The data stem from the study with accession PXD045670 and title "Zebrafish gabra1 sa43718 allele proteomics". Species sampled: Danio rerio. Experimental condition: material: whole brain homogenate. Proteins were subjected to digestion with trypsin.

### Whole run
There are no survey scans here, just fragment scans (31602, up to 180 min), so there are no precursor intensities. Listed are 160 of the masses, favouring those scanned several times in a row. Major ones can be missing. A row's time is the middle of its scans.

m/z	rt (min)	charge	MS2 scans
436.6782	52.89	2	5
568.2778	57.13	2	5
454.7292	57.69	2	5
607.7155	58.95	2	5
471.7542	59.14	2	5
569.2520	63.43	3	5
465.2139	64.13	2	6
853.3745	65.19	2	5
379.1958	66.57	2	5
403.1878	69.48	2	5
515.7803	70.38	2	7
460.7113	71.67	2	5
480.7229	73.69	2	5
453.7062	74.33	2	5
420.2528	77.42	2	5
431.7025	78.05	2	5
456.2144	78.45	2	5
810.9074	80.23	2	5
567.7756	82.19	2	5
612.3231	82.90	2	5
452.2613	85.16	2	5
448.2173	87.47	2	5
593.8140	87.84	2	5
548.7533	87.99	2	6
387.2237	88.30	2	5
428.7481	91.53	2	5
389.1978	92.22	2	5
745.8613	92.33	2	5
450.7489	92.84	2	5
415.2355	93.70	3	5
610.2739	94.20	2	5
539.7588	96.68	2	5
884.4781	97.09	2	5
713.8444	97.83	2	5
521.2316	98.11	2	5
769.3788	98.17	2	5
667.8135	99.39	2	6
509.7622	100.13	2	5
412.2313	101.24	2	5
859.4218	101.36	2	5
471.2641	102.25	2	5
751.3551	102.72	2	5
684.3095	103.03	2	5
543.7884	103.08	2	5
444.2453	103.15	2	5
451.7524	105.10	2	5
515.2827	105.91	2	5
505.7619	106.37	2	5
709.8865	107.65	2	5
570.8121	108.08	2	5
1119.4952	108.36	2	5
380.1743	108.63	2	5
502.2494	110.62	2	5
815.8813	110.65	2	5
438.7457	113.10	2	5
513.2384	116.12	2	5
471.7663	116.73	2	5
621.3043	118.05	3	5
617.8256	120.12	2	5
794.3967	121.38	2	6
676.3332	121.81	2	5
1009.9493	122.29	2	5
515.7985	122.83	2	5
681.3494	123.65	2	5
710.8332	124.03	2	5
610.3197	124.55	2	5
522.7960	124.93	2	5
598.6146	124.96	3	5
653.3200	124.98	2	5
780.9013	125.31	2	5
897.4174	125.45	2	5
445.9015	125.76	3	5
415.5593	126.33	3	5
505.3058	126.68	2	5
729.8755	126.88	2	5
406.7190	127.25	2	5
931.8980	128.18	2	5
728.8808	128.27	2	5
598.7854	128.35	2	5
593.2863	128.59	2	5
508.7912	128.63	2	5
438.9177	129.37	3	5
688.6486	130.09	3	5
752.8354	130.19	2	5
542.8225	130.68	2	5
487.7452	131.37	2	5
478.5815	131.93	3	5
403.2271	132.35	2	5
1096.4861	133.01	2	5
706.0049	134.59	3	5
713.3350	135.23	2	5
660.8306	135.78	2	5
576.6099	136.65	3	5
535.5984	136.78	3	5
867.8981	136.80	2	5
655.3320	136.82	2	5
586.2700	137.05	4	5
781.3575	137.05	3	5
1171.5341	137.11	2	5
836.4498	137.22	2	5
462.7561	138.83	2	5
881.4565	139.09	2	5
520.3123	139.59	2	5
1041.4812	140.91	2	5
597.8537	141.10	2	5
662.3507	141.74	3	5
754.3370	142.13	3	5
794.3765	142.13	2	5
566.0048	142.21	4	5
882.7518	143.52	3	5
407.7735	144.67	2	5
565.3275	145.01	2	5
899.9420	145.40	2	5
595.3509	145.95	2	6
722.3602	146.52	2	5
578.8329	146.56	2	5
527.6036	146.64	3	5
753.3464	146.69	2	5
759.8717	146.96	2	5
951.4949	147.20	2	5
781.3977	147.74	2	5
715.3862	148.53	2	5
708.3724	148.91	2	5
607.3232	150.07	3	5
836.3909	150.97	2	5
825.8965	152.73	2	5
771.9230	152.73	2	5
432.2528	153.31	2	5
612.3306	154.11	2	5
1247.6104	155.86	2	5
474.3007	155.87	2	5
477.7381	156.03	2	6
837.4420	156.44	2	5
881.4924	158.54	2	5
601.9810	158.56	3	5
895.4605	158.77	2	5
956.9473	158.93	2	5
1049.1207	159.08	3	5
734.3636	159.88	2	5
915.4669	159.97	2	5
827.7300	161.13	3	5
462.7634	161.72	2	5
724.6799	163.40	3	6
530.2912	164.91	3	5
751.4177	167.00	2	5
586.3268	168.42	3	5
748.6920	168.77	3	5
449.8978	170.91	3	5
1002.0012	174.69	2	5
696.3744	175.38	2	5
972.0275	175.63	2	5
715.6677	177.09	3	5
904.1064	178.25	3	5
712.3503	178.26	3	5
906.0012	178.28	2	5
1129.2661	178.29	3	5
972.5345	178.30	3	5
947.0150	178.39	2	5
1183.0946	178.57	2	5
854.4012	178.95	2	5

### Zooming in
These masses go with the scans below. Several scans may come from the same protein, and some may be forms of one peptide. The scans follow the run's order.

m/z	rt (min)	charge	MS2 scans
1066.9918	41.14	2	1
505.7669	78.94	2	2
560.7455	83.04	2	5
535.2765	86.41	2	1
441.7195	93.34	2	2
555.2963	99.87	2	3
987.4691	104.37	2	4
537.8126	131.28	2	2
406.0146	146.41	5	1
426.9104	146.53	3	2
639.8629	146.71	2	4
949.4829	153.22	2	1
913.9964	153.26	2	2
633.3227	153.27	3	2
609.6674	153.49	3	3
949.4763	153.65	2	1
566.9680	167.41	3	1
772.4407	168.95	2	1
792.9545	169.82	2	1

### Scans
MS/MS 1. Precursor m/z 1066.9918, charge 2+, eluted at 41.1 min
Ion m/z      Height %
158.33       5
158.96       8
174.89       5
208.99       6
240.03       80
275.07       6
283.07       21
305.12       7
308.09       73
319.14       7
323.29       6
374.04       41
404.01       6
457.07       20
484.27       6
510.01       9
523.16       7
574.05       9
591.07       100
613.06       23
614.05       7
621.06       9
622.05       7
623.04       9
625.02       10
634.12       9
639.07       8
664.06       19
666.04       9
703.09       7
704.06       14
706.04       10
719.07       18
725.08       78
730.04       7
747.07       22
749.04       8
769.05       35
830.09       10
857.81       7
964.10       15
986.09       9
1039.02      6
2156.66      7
Peak labels: 523.16: y4
Peptide matches:
1. [-17.0265]-QLEDKMVQKLAEDVEMDE (confidence 60%)

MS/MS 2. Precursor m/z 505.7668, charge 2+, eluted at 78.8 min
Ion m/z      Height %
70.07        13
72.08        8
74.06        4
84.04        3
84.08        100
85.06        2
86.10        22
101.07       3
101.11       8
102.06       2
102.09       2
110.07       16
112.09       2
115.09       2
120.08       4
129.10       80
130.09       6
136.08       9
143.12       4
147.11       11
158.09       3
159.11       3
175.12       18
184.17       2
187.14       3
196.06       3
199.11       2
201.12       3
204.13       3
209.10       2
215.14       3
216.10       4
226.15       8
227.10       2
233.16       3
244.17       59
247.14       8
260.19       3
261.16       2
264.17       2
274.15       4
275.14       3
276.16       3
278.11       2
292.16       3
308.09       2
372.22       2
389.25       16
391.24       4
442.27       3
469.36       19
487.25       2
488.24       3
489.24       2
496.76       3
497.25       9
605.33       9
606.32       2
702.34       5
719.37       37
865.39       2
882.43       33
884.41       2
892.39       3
Peak labels: 84.08: K-17 immonium; 719.37: y6; 882.43: y7; 86.10: L/I immonium; 175.12: y1; 389.25: y3; 497.25: precursor-17(2+); 605.33: y5; 136.08: Y immonium; 101.11: a1; 702.34: y6-17; 274.15: b2-18; 74.06: T immonium; 496.76: precursor-18(2+); 158.09: y1-17; 292.16: b2; 275.14: b2-17; 276.16: y2; 487.25: y4-17; 112.09: R-17 immonium; 264.17: a2; 372.22: y3-17
Peptide matches:
1. KYNTDLTR (confidence 99%)

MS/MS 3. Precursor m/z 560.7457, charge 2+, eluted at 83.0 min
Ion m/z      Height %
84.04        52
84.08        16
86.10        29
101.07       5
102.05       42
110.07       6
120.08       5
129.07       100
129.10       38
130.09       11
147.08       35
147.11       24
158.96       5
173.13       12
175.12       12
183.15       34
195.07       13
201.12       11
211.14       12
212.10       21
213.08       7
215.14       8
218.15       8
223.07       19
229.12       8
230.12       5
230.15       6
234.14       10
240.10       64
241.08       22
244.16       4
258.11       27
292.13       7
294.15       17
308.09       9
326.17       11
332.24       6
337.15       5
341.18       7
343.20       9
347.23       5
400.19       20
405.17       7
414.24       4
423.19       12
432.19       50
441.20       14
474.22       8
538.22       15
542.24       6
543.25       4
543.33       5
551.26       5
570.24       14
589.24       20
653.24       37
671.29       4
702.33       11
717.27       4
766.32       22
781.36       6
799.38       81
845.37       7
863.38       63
Peak labels: 799.38: y7-64; 240.10: b2-18; 863.38: y7; 84.04: E-18 immonium; 432.19: y7(2+); 102.05: a1; 129.10: y1-18; 653.24: y5; 86.10: L/I immonium; 258.11: b2; 147.11: y1; 241.08: b2-17; 766.32: y6; 589.24: y5-64; 400.19: y7-64(2+); 294.15: y2; 84.08: K-17 immonium; 538.22: y4; 441.20: internal PLDD; 570.24: internal PLDDE; 423.19: y3; 326.17: internal PLD; 130.09: y1-17; 702.33: y6-64; 474.22: y4-64; 405.17: y3-18; 845.37: y7-18; 230.15: y2-64; 337.15: b3-18; 230.12: a2; 101.07: Q immonium; 717.27: internal PLDDEM[+15.9949]
Peptide matches:
1. EQPLDDEM[+15.9949]K (confidence 99%)

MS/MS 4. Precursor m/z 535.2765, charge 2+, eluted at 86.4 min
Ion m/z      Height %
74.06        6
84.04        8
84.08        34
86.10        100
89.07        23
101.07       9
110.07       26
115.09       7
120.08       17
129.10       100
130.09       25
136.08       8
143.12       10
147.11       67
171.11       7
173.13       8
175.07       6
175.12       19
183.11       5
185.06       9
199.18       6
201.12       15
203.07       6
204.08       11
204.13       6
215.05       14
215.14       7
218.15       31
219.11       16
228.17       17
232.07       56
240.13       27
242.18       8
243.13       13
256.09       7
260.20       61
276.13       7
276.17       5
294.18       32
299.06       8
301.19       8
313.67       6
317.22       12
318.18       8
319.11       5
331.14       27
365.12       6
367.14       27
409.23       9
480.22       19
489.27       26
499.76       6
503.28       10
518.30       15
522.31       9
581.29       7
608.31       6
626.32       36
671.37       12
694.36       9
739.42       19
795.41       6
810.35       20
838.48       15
Peak labels: 129.10: y1-18; 86.10: L/I immonium; 147.11: y1; 260.20: y2; 232.07: b2; 626.32: y6; 84.08: K-17 immonium; 367.14: internal HGGD; 331.14: b3; 489.27: y5; 110.07: H immonium; 130.09: y1-17; 810.35: b8; 838.48: y8; 204.08: a2; 242.18: y2-18; 581.29: b5; 499.76: y9(2+); 608.31: y6-18; 313.67: y6(2+)
Peptide matches:
1. AC[+57.0215]VIHGGDLK (confidence 99%)

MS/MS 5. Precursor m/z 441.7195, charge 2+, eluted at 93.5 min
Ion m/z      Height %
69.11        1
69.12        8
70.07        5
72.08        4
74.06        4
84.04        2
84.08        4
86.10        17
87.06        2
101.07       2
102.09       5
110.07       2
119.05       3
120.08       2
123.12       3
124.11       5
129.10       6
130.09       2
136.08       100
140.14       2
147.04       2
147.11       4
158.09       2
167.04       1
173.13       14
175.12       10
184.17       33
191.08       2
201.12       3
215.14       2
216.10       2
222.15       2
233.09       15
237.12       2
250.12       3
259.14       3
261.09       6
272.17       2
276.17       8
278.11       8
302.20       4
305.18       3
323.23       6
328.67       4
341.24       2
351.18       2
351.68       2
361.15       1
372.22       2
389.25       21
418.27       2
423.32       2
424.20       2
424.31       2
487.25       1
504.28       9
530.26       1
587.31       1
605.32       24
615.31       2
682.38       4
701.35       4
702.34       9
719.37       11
Against scan 2, this peptide measures about 128.09 Da lighter. The peaks in common include scan 2's y1, y2, y3, y5 and y6.
Peak labels: 136.08: Y immonium; 605.32: y5; 389.25: y3; 86.10: L/I immonium; 719.37: y6; 175.12: y1; 504.28: y4; 702.34: y6-17; 278.11: b2; 276.17: y2; 261.09: b2-17; 701.35: y6-18; 74.06: T immonium; 250.12: a2; 259.14: y2-17; 351.68: y6-17(2+); 351.18: y6-18(2+); 158.09: y1-17; 87.06: N immonium; 216.10: internal NT; 215.14: internal LT; 372.22: y3-17; 487.25: y4-17; 587.31: y5-18; 361.15: b3-18
Peptide matches:
1. YNTDLTR (confidence 99%)

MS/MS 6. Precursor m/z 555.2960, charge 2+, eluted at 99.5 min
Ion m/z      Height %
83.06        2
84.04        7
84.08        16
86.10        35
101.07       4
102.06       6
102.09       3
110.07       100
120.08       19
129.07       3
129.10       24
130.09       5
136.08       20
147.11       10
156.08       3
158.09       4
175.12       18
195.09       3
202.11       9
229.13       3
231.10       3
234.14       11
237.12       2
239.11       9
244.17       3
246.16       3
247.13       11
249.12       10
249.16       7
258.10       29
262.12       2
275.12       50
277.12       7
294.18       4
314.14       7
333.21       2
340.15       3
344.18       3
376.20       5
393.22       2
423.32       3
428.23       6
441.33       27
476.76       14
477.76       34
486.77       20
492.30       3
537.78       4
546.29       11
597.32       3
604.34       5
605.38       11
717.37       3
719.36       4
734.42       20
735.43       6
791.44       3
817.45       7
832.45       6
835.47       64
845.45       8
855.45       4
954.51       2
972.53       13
Peak labels: 110.07: H immonium; 835.47: y7; 275.12: b2; 86.10: L/I immonium; 477.76: y8-18(2+); 486.77: y8(2+); 734.42: y6; 120.08: F immonium; 175.12: y1; 972.53: y8; 546.29: precursor-18(2+); 247.13: a2; 605.38: y5; 239.11: internal HT; 84.04: E-18 immonium; 817.45: y7-18; 102.06: E immonium; 376.20: y3-17; 158.09: y1-17; 344.18: internal TEI; 492.30: y4; 229.13: y2-17; 231.10: internal TE; 246.16: y2; 393.22: y3; 954.51: y8-18
Peptide matches:
1. HHTEIVFAR (confidence 99%)

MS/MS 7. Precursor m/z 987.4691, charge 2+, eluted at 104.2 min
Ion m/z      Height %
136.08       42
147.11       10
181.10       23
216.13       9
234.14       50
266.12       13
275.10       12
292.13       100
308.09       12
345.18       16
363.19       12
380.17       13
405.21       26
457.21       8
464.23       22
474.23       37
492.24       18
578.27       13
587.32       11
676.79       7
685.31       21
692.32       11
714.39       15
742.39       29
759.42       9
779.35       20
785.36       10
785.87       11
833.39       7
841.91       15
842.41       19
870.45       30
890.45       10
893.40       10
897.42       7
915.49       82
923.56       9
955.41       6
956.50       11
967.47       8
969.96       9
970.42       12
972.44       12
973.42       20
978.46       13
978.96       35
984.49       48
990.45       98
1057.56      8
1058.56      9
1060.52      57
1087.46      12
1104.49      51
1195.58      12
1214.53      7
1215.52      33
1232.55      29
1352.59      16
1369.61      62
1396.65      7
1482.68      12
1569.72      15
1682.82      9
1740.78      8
Peak labels: 292.13: b2; 990.45: y9; 1369.61: y12; 1104.49: y10; 234.14: y2; 984.49: b8; 136.08: Y immonium; 474.23: b4-18; 978.96: precursor-17(2+); 1215.52: y11-17; 870.45: b7; 1232.55: y11; 742.39: b6; 405.21: b3; 464.23: y4; 685.31: y12(2+); 973.42: y9-17; 779.35: y7; 842.41: y15(2+) M+1; 492.24: b4; 345.18: y3-18; 1352.59: y12-17; 841.91: y15(2+); 1569.72: y14; 714.39: a6; 978.46: precursor-18(2+); 578.27: y5; 266.12: internal HQ; 380.17: internal HQN; 1195.58: b10; 1482.68: y13; 363.19: y3; 972.44: y9-18; 275.10: b2-17; 1087.46: y10-17; 785.87: y14(2+) M+1; 692.32: y6; 587.32: b5-18; 785.36: y14(2+); 147.11: y1; 893.40: y8; 1682.82: y15; 216.13: y2-18; 967.47: b8-17; 1740.78: b15; 833.39: y15-17(2+); 676.79: y12-17(2+); 897.42: y16-17(2+); 1396.65: b12; 1214.53: y11-18
Peptide matches:
1. YQLSIHQNPNSNNTESK (confidence 99%)

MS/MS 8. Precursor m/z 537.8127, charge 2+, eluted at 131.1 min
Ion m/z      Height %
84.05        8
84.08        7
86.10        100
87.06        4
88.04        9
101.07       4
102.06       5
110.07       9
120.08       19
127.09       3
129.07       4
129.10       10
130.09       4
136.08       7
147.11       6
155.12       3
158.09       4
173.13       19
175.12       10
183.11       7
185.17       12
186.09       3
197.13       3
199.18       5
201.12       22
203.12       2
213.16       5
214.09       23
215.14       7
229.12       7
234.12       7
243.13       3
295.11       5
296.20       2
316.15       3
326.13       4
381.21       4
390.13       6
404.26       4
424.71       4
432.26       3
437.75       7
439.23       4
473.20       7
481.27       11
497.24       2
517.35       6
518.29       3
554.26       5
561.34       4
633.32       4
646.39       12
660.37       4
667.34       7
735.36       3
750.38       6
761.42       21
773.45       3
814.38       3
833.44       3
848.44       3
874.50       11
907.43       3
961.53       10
Peak labels: 86.10: L/I immonium; 201.12: b2; 761.42: y6; 173.13: a2; 646.39: y5; 481.27: y8(2+); 874.50: y7; 129.10: y1-18; 961.53: y8; 88.04: D immonium; 84.05: E-18 immonium; 215.14: internal LT; 229.12: internal LD; 183.11: b2-18; 437.75: y7(2+); 84.08: K-17 immonium; 517.35: y4; 147.11: y1; 102.06: E immonium; 381.21: y6(2+); 404.26: y3; 130.09: y1-17; 197.13: internal LT-18; 243.13: internal EL; 316.15: internal SLD; 296.20: b3-18
Peptide matches:
1. LSLDELTRK (confidence 99%)
Further peaks fit a co-eluting peptide: NFM[+15.9949]IDTYR/2 at m/z 538.25, with 175.12: y1; 439.23: y3; 554.26: y4; 667.34: y5; 814.38: y6

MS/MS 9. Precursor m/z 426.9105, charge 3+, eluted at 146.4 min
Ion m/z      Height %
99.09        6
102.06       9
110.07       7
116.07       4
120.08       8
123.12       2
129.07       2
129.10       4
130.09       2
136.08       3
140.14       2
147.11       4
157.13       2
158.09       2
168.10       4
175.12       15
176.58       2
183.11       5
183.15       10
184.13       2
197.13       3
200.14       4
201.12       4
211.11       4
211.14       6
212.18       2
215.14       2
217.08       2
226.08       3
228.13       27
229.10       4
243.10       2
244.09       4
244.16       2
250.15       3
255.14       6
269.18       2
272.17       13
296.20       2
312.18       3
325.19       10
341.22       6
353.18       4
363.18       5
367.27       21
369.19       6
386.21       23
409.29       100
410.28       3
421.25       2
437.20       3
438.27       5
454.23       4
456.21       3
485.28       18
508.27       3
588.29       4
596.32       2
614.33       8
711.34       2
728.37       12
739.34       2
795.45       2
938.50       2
Peak labels: 228.13: b2; 386.21: y3; 485.28: y4; 175.12: y1; 272.17: y2; 728.37: y6; 325.19: internal NIP; 102.06: E immonium; 614.33: y5; 255.14: y2-17; 341.22: b3; 369.19: y3-17; 438.27: b4; 200.14: a2; 211.11: b2-17; 454.23: internal PINE; 410.28: a4; 421.25: b4-17; 711.34: y6-17; 158.09: y1-17; 938.50: y8; 596.32: y5-18
Peptide matches:
1. LNIPINEVNPR (confidence 99%)

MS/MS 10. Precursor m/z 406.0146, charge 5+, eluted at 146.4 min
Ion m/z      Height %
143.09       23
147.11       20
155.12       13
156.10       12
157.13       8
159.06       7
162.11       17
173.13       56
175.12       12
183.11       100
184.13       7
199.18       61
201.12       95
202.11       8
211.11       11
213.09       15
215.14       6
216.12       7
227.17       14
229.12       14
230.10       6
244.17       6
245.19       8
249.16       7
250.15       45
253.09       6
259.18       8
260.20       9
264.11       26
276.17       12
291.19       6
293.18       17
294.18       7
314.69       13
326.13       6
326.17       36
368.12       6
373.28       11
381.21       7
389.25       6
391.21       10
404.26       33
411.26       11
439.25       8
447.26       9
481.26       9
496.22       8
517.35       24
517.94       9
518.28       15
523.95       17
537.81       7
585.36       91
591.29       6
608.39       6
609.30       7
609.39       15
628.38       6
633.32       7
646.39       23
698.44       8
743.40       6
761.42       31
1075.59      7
Against scan 8, the neutral mass is about 951.43 Da heavier. The peaks in common include scan 8's y1, y3, y4, y5, y6, y6(2+) and y8(2+).
Peak labels: 201.12: a2; 404.26: y3; 761.42: y6; 517.35: y4; 646.39: y5; 147.11: y1; 523.95: y13(3+); 229.12: b2; 314.69: y5-18(2+); 211.11: b2-18; 481.26: y8(2+); 447.26: y11(3+); 259.18: y4(2+); 496.22: internal DDHK; 537.81: y9(2+); 381.21: y6(2+); 633.32: b11(2+); 628.38: y5-18; 743.40: y6-18; 326.13: b3-18; 368.12: internal DDH
Peptide matches:
1. EVDLDDHKLSLDELTRK (confidence 99%)

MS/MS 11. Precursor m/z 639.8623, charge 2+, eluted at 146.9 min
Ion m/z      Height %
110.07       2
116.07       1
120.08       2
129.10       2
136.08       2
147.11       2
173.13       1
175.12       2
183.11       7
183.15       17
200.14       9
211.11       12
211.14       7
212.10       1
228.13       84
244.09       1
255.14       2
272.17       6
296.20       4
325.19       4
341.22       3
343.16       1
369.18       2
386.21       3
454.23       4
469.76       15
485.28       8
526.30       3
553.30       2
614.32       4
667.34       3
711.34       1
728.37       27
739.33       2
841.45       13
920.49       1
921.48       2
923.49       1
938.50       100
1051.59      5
Same neutral mass as scan 9, at another charge. The peaks in common include that scan's b3, y1, y2, y3, y4, y5, y6 and y8.
Peak labels: 938.50: y8; 228.13: b2; 728.37: y6; 183.15: internal IP-28; 469.76: y8(2+); 841.45: y7; 211.11: b2-17; 200.14: a2; 485.28: y4; 211.14: internal IP; 272.17: y2; 1051.59: y9; 614.32: y5; 325.19: internal NIP; 454.23: internal PINE; 386.21: y3; 341.22: b3; 526.30: y9(2+); 667.34: internal PINEVN; 921.48: y8-17; 255.14: y2-17; 553.30: internal PINEV; 369.18: y3-17; 175.12: y1; 711.34: y6-17; 343.16: internal NEV; 244.09: internal NE; 920.49: y8-18
Peptide matches:
1. LNIPINEVNPR (confidence 99%)

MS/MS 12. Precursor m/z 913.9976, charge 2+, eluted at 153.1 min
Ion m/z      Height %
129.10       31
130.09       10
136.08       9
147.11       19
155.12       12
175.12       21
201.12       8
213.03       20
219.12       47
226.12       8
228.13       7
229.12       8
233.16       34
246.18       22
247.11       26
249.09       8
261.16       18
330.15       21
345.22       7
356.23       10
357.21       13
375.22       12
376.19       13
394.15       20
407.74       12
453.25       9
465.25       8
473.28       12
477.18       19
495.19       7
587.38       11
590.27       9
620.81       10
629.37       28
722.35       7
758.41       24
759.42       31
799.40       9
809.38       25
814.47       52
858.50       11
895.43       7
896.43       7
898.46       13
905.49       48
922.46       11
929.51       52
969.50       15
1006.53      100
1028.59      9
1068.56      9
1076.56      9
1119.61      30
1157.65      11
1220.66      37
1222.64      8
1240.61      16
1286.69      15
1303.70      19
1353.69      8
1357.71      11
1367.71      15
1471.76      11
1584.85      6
Peak labels: 905.49: precursor-17(2+); 129.10: y1-18; 759.42: y7; 246.18: y2; 147.11: y1; 1240.61: b12; 969.50: b9; 1286.69: y12; 357.21: y3-18; 898.46: b8; 375.22: y3; 1471.76: y14; 1157.65: y11; 587.38: y5; 1357.71: y13; 858.50: y8; 620.81: b12(2+); 356.23: b3; 130.09: y1-17; 453.25: b4-17; 1028.59: y10; 799.40: b7; 1068.56: b10; 226.12: b2-17; 1353.69: b13; 228.13: internal AVG; 1584.85: y15
Peptide matches:
1. KNINAEEVAVGDLVEVK (confidence 99%)

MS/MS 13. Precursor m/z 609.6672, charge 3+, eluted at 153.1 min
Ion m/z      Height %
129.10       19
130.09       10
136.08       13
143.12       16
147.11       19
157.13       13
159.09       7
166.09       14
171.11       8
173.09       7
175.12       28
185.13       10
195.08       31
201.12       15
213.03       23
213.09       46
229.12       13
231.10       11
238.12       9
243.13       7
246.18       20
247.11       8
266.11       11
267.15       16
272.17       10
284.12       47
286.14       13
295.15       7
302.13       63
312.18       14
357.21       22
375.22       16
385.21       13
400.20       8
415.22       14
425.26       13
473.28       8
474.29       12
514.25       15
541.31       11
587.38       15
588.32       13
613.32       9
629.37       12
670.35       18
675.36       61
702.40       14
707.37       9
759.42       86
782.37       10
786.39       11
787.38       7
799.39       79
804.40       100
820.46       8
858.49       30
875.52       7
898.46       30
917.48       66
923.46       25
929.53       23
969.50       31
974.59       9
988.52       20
Same neutral mass as scan 12, at another charge and at about the same time. Shared peaks include scan 12's b8, b9, y1, y2, y3, y5, y7 and y8.
Peak labels: 759.42: y7; 799.39: b7; 969.50: b9; 858.49: y8; 898.46: b8; 929.53: y9; 357.21: y3-18; 246.18: y2; 147.11: y1; 129.10: y1-18; 670.35: b6; 375.22: y3; 587.38: y5; 702.40: y6; 385.21: internal VGDL; 286.14: internal GDL; 474.29: y4; 541.31: b5; 782.37: b7-17; 130.09: y1-17; 400.20: b7(2+)
Peptide matches:
1. KNINAEEVAVGDLVEVK (confidence 99%)

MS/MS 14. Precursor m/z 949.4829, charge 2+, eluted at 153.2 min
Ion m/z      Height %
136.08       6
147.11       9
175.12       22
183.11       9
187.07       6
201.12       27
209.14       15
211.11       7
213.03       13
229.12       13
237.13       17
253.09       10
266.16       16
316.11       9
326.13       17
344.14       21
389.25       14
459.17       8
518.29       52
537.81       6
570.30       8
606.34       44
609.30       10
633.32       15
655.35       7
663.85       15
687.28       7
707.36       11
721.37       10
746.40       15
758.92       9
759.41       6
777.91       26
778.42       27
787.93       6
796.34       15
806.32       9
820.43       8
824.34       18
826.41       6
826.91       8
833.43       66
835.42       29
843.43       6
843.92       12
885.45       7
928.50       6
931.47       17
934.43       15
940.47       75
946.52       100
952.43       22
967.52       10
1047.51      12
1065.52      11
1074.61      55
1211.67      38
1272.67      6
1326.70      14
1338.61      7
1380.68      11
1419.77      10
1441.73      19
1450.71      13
Peak labels: 946.52: y8; 940.47: precursor-18(2+); 833.43: y7; 1074.61: y9; 518.29: y4; 606.34: y10(2+); 1211.67: y10; 835.42: y14(2+); 201.12: a2; 777.91: y13(2+); 175.12: y1; 952.43: b8; 344.14: b3; 1441.73: y12; 824.34: b7; 326.13: b3-18; 266.16: internal HK; 633.32: y5; 663.85: y11(2+); 796.34: a7; 934.43: b8-18; 746.40: y6; 389.25: y3; 1326.70: y11; 229.12: b2; 1047.51: b9-18; 1065.52: b9; 253.09: internal DH; 721.37: y12(2+); 459.17: internal DLDD; 826.91: y14-17(2+); 211.11: b2-18; 687.28: b6; 928.50: y8-18; 537.81: y9(2+)
Peptide matches:
1. EVDLDDHKLSLDELTR (confidence 99%)

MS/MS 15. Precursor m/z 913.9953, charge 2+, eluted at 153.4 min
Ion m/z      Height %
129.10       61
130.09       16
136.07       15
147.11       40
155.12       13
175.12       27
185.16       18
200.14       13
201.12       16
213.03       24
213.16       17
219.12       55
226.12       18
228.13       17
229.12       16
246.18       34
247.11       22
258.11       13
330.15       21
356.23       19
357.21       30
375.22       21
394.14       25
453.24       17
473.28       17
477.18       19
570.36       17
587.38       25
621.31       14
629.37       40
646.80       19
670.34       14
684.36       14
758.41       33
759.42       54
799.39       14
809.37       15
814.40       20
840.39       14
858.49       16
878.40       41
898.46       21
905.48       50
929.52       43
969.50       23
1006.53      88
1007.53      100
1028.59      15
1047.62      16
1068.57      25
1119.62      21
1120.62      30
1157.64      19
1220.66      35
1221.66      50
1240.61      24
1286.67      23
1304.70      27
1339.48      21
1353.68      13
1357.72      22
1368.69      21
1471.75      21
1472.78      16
Same neutral mass as scan 13, at another charge and at about the same time. Shared peaks include that scan's b9, y1, y2, y3, y5, y7, y8 and y9.
Peak labels: 129.10: y1-18; 759.42: y7; 905.48: precursor-17(2+); 929.52: y9; 147.11: y1; 246.18: y2; 357.21: y3-18; 1068.57: b10; 587.38: y5; 1240.61: b12; 1286.67: y12; 969.50: b9; 1357.72: y13; 1471.75: y14; 375.22: y3; 898.46: b8; 356.23: b3; 1157.64: y11; 226.12: b2-17; 453.24: b4-17; 228.13: internal AVG; 858.49: y8; 130.09: y1-17; 1028.59: y10; 670.34: b6; 799.39: b7; 1353.68: b13
Peptide matches:
1. KNINAEEVAVGDLVEVK (confidence 99%)

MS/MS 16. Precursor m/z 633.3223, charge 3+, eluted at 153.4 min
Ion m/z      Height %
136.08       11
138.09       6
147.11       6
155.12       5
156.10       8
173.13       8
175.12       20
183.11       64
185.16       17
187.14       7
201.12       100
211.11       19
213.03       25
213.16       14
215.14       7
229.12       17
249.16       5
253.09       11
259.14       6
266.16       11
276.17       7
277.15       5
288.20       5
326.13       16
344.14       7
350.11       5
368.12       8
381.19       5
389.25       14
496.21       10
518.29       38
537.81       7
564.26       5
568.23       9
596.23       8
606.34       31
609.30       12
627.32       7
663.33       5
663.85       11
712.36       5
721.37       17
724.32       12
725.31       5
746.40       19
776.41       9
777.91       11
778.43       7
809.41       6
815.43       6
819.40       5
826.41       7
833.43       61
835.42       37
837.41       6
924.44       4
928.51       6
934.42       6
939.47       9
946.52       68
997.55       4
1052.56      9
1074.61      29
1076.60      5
The same neutral mass as scan 14, in a different charge state and at about the same time. Recurring here: that scan's y8, y9, y9(2+), y10(2+), y11(2+), y12(2+), y13(2+) and y14(2+).
Peak labels: 201.12: a2; 946.52: y8; 833.43: y7; 518.29: y4; 835.42: y14(2+); 606.34: y10(2+); 1074.61: y9; 175.12: y1; 746.40: y6; 211.11: b2-18; 229.12: b2; 721.37: y12(2+); 326.13: b3-18; 389.25: y3; 266.16: internal HK; 777.91: y13(2+); 253.09: internal DH; 663.85: y11(2+); 496.21: internal DDHK; 368.12: internal DDH; 215.14: internal LT; 627.32: precursor-18(3+); 826.41: y14-18(2+); 344.14: b3; 537.81: y9(2+); 276.17: y2; 187.14: internal LT-28; 928.51: y8-18; 259.14: y2-17; 934.42: b8-18; 815.43: y7-18; 712.36: y12-18(2+); 381.19: internal DHK
Peptide matches:
1. EVDLDDHKLSLDELTR (confidence 99%)

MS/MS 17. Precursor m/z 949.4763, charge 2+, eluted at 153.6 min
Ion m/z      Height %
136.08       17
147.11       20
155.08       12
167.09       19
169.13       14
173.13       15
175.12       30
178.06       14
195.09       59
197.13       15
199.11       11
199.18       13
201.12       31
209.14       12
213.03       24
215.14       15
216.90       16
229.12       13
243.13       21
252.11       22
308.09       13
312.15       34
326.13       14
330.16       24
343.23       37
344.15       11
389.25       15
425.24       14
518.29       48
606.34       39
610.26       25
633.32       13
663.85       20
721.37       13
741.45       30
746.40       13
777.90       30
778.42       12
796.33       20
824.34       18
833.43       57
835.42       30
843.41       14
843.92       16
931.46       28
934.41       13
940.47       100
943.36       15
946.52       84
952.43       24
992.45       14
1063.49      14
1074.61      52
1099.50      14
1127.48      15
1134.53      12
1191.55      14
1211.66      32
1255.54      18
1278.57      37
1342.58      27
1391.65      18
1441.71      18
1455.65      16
The same neutral mass as scan 16, at another charge and at about the same time. The peaks in common include scan 16's y7, y8, y9, y10(2+), y11(2+), y12(2+), y13(2+) and y14(2+).
Peak labels: 940.47: precursor-18(2+); 946.52: y8; 833.43: y7; 1074.61: y9; 518.29: y4; 606.34: y10(2+); 1211.66: y10; 201.12: a2; 175.12: y1; 835.42: y14(2+); 777.90: y13(2+); 952.43: b8; 243.13: internal EL; 663.85: y11(2+); 1441.71: y12; 824.34: b7; 215.14: internal LT; 389.25: y3; 197.13: internal LT-18; 326.13: b3-18; 746.40: y6; 934.41: b8-18; 721.37: y12(2+); 229.12: b2; 633.32: y5; 1134.53: b10-18; 344.15: b3
Peptide matches:
1. EVDLDDHKLSLDELTR (confidence 99%)

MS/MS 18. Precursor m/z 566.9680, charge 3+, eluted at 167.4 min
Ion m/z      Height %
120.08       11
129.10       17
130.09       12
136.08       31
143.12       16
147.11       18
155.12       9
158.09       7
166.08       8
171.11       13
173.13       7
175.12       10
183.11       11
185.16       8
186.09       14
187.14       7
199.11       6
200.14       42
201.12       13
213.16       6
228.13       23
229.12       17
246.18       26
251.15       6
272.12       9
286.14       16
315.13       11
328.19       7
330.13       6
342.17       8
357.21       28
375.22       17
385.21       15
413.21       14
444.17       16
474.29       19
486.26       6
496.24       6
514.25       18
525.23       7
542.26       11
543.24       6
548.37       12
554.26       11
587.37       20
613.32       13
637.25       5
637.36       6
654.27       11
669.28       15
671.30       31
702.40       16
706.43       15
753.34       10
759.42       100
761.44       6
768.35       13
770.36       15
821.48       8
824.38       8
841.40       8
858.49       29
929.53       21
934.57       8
Compared with scan 15, this peptide measures about 128.09 Da lighter. Recurring here: that scan's y1, y2, y3, y5, y7, y8 and y9. Moved by the same mass: that scan's b3 to 228.13 (b2 here), b6 to 542.26 (b5 here), b7 to 671.30 (b6 here), b8 to 770.36 (b7 here), b9 to 841.40 (b8 here).
Peak labels: 759.42: y7; 200.14: a2; 671.30: b6; 858.49: y8; 357.21: y3-18; 246.18: y2; 228.13: b2; 929.53: y9; 587.37: y5; 474.29: y4; 147.11: y1; 375.22: y3; 129.10: y1-18; 229.12: internal EV; 143.12: internal VA-28; 702.40: y6; 444.17: internal NAEE; 286.14: internal GDL; 770.36: b7; 385.21: internal VGDL; 186.09: internal NA; 413.21: b4; 201.12: internal EV-28; 171.11: internal VA; 130.09: y1-17; 654.27: b6-17; 315.13: internal NAE; 542.26: b5; 753.34: b7-17; 272.12: internal VGD; 841.40: b8; 824.38: b8-17; 185.16: internal LV-28; 525.23: b5-17; 158.09: internal NA-28; 328.19: internal DLV; 330.13: internal AEE; 213.16: internal LV
Peptide matches:
1. NINAEEVAVGDLVEVK (confidence 99%)

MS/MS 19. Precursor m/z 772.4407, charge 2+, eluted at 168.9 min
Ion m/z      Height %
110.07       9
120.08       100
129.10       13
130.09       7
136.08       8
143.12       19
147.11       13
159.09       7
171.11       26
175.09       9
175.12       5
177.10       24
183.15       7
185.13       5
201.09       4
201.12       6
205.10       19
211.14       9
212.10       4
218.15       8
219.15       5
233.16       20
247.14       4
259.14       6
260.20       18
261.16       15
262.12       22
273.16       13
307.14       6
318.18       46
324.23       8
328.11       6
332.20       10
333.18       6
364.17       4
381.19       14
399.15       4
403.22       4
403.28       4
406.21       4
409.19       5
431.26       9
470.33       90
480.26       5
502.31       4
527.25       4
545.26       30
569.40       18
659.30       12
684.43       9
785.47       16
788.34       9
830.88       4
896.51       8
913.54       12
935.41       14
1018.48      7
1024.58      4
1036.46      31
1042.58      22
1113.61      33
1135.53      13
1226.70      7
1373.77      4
Peak labels: 120.08: F immonium; 470.33: y4; 318.18: b3; 1113.61: y10; 171.11: b2; 1042.58: y9; 233.16: internal FL-28; 143.12: a2; 569.40: y5; 260.20: y2; 785.47: y7; 261.16: internal FL; 129.10: y1-18; 147.11: y1; 913.54: y8; 332.20: internal FLA; 684.43: y6; 431.26: b4; 211.14: internal PI; 324.23: internal PIL; 896.51: y8-17; 1226.70: y11; 183.15: internal PI-28; 130.09: y1-17; 219.15: internal VF-28; 185.13: internal LA; 1373.77: y12; 201.09: internal AE; 502.31: b5; 247.14: internal VF
Peptide matches:
1. AVFLAEQTDVPILK (confidence 99%)
Further peaks fit a co-eluting peptide: GFGFVTFENPDDAK/2 at m/z 772.36, with 205.10: b2; 218.15: y2; 262.12: b3; 333.18: y3; 409.19: b4; 545.26: y5; 659.30: y6; 788.34: y7; 935.41: y8; 1036.46: y9; 1135.53: y10

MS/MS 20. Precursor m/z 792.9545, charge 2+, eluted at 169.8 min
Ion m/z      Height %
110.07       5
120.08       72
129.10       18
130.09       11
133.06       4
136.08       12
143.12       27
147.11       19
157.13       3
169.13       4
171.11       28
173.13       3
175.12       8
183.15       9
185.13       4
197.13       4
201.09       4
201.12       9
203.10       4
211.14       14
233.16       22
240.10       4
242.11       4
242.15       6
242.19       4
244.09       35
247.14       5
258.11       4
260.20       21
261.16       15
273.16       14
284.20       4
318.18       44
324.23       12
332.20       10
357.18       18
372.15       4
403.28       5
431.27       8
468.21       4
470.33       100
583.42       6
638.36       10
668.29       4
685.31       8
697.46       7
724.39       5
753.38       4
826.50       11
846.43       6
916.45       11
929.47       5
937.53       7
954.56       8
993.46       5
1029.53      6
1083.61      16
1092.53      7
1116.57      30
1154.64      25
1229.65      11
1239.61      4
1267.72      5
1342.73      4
Peak labels: 470.33: y4; 120.08: F immonium; 318.18: b3; 171.11: b2; 143.12: a2; 1154.64: y10; 233.16: internal FL-28; 260.20: y2; 147.11: y1; 129.10: y1-18; 1083.61: y9; 261.16: internal FL; 211.14: internal IP; 324.23: internal IPI; 130.09: y1-17; 826.50: y7; 332.20: internal FLA; 183.15: internal IP-28; 954.56: y8; 431.27: b4; 697.46: y6; 937.53: y8-17; 583.42: y5; 247.14: internal VF; 1267.72: y11; 242.19: y2-18; 201.09: internal AE; 372.15: internal QEN; 240.10: internal EQ-18; 258.11: internal EQ; 185.13: internal LA; 157.13: internal LA-28
Peptide matches:
1. AVFLAEQENIPILK (confidence 99%)
Further peaks fit a co-eluting peptide: DQLISLYDSFTKR/2 at m/z 793.41, with 175.12: y1; 244.09: b2; 357.18: b3; 638.36: y5; 753.38: y6; 916.45: y7; 1029.53: y8; 1116.57: y9; 1229.65: y10; 1342.73: y11

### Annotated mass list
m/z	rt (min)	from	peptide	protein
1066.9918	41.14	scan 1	[-17.0265]-QLEDKMVQKLAEDVEMDE (uncertain)	rsl24d1, if the peptide is right
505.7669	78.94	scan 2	KYNTDLTR	atp1a1a.1
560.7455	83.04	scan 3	EQPLDDEM[+15.9949]K	atp1a1a.1
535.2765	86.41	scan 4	AC[+57.0215]VIHGGDLK	atp1a1a.1
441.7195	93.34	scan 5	YNTDLTR	atp1a1a.1
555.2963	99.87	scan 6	HHTEIVFAR	atp1a1a.1
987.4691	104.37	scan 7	YQLSIHQNPNSNNTESK	atp1a1a.1
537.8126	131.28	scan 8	LSLDELTRK	atp1a1a.1
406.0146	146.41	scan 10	EVDLDDHKLSLDELTRK	atp1a1a.1
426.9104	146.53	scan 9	LNIPINEVNPR	atp1a1a.1
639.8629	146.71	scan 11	LNIPINEVNPR	atp1a1a.1
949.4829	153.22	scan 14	EVDLDDHKLSLDELTR	atp1a1a.1
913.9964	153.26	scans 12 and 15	KNINAEEVAVGDLVEVK	atp1a1a.1
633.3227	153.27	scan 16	EVDLDDHKLSLDELTR	atp1a1a.1
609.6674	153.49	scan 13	KNINAEEVAVGDLVEVK	atp1a1a.1
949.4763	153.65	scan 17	EVDLDDHKLSLDELTR	atp1a1a.1
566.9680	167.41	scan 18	NINAEEVAVGDLVEVK	atp1a1a.1
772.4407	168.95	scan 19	AVFLAEQTDVPILK	a variant or close relative of atp1a1a.1
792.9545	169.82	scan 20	AVFLAEQENIPILK	atp1a1a.1

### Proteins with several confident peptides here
- Scans 2, 3, 4, 5, 6, 7, 8, 9, 10, 11, 12, 13, 14, 15, 16, 17, 18, 19 and 20: 14 peptides of Sodium/potassium-transporting ATPase subunit alpha (atp1a1a.1, Q9DGL6) or of its close relatives.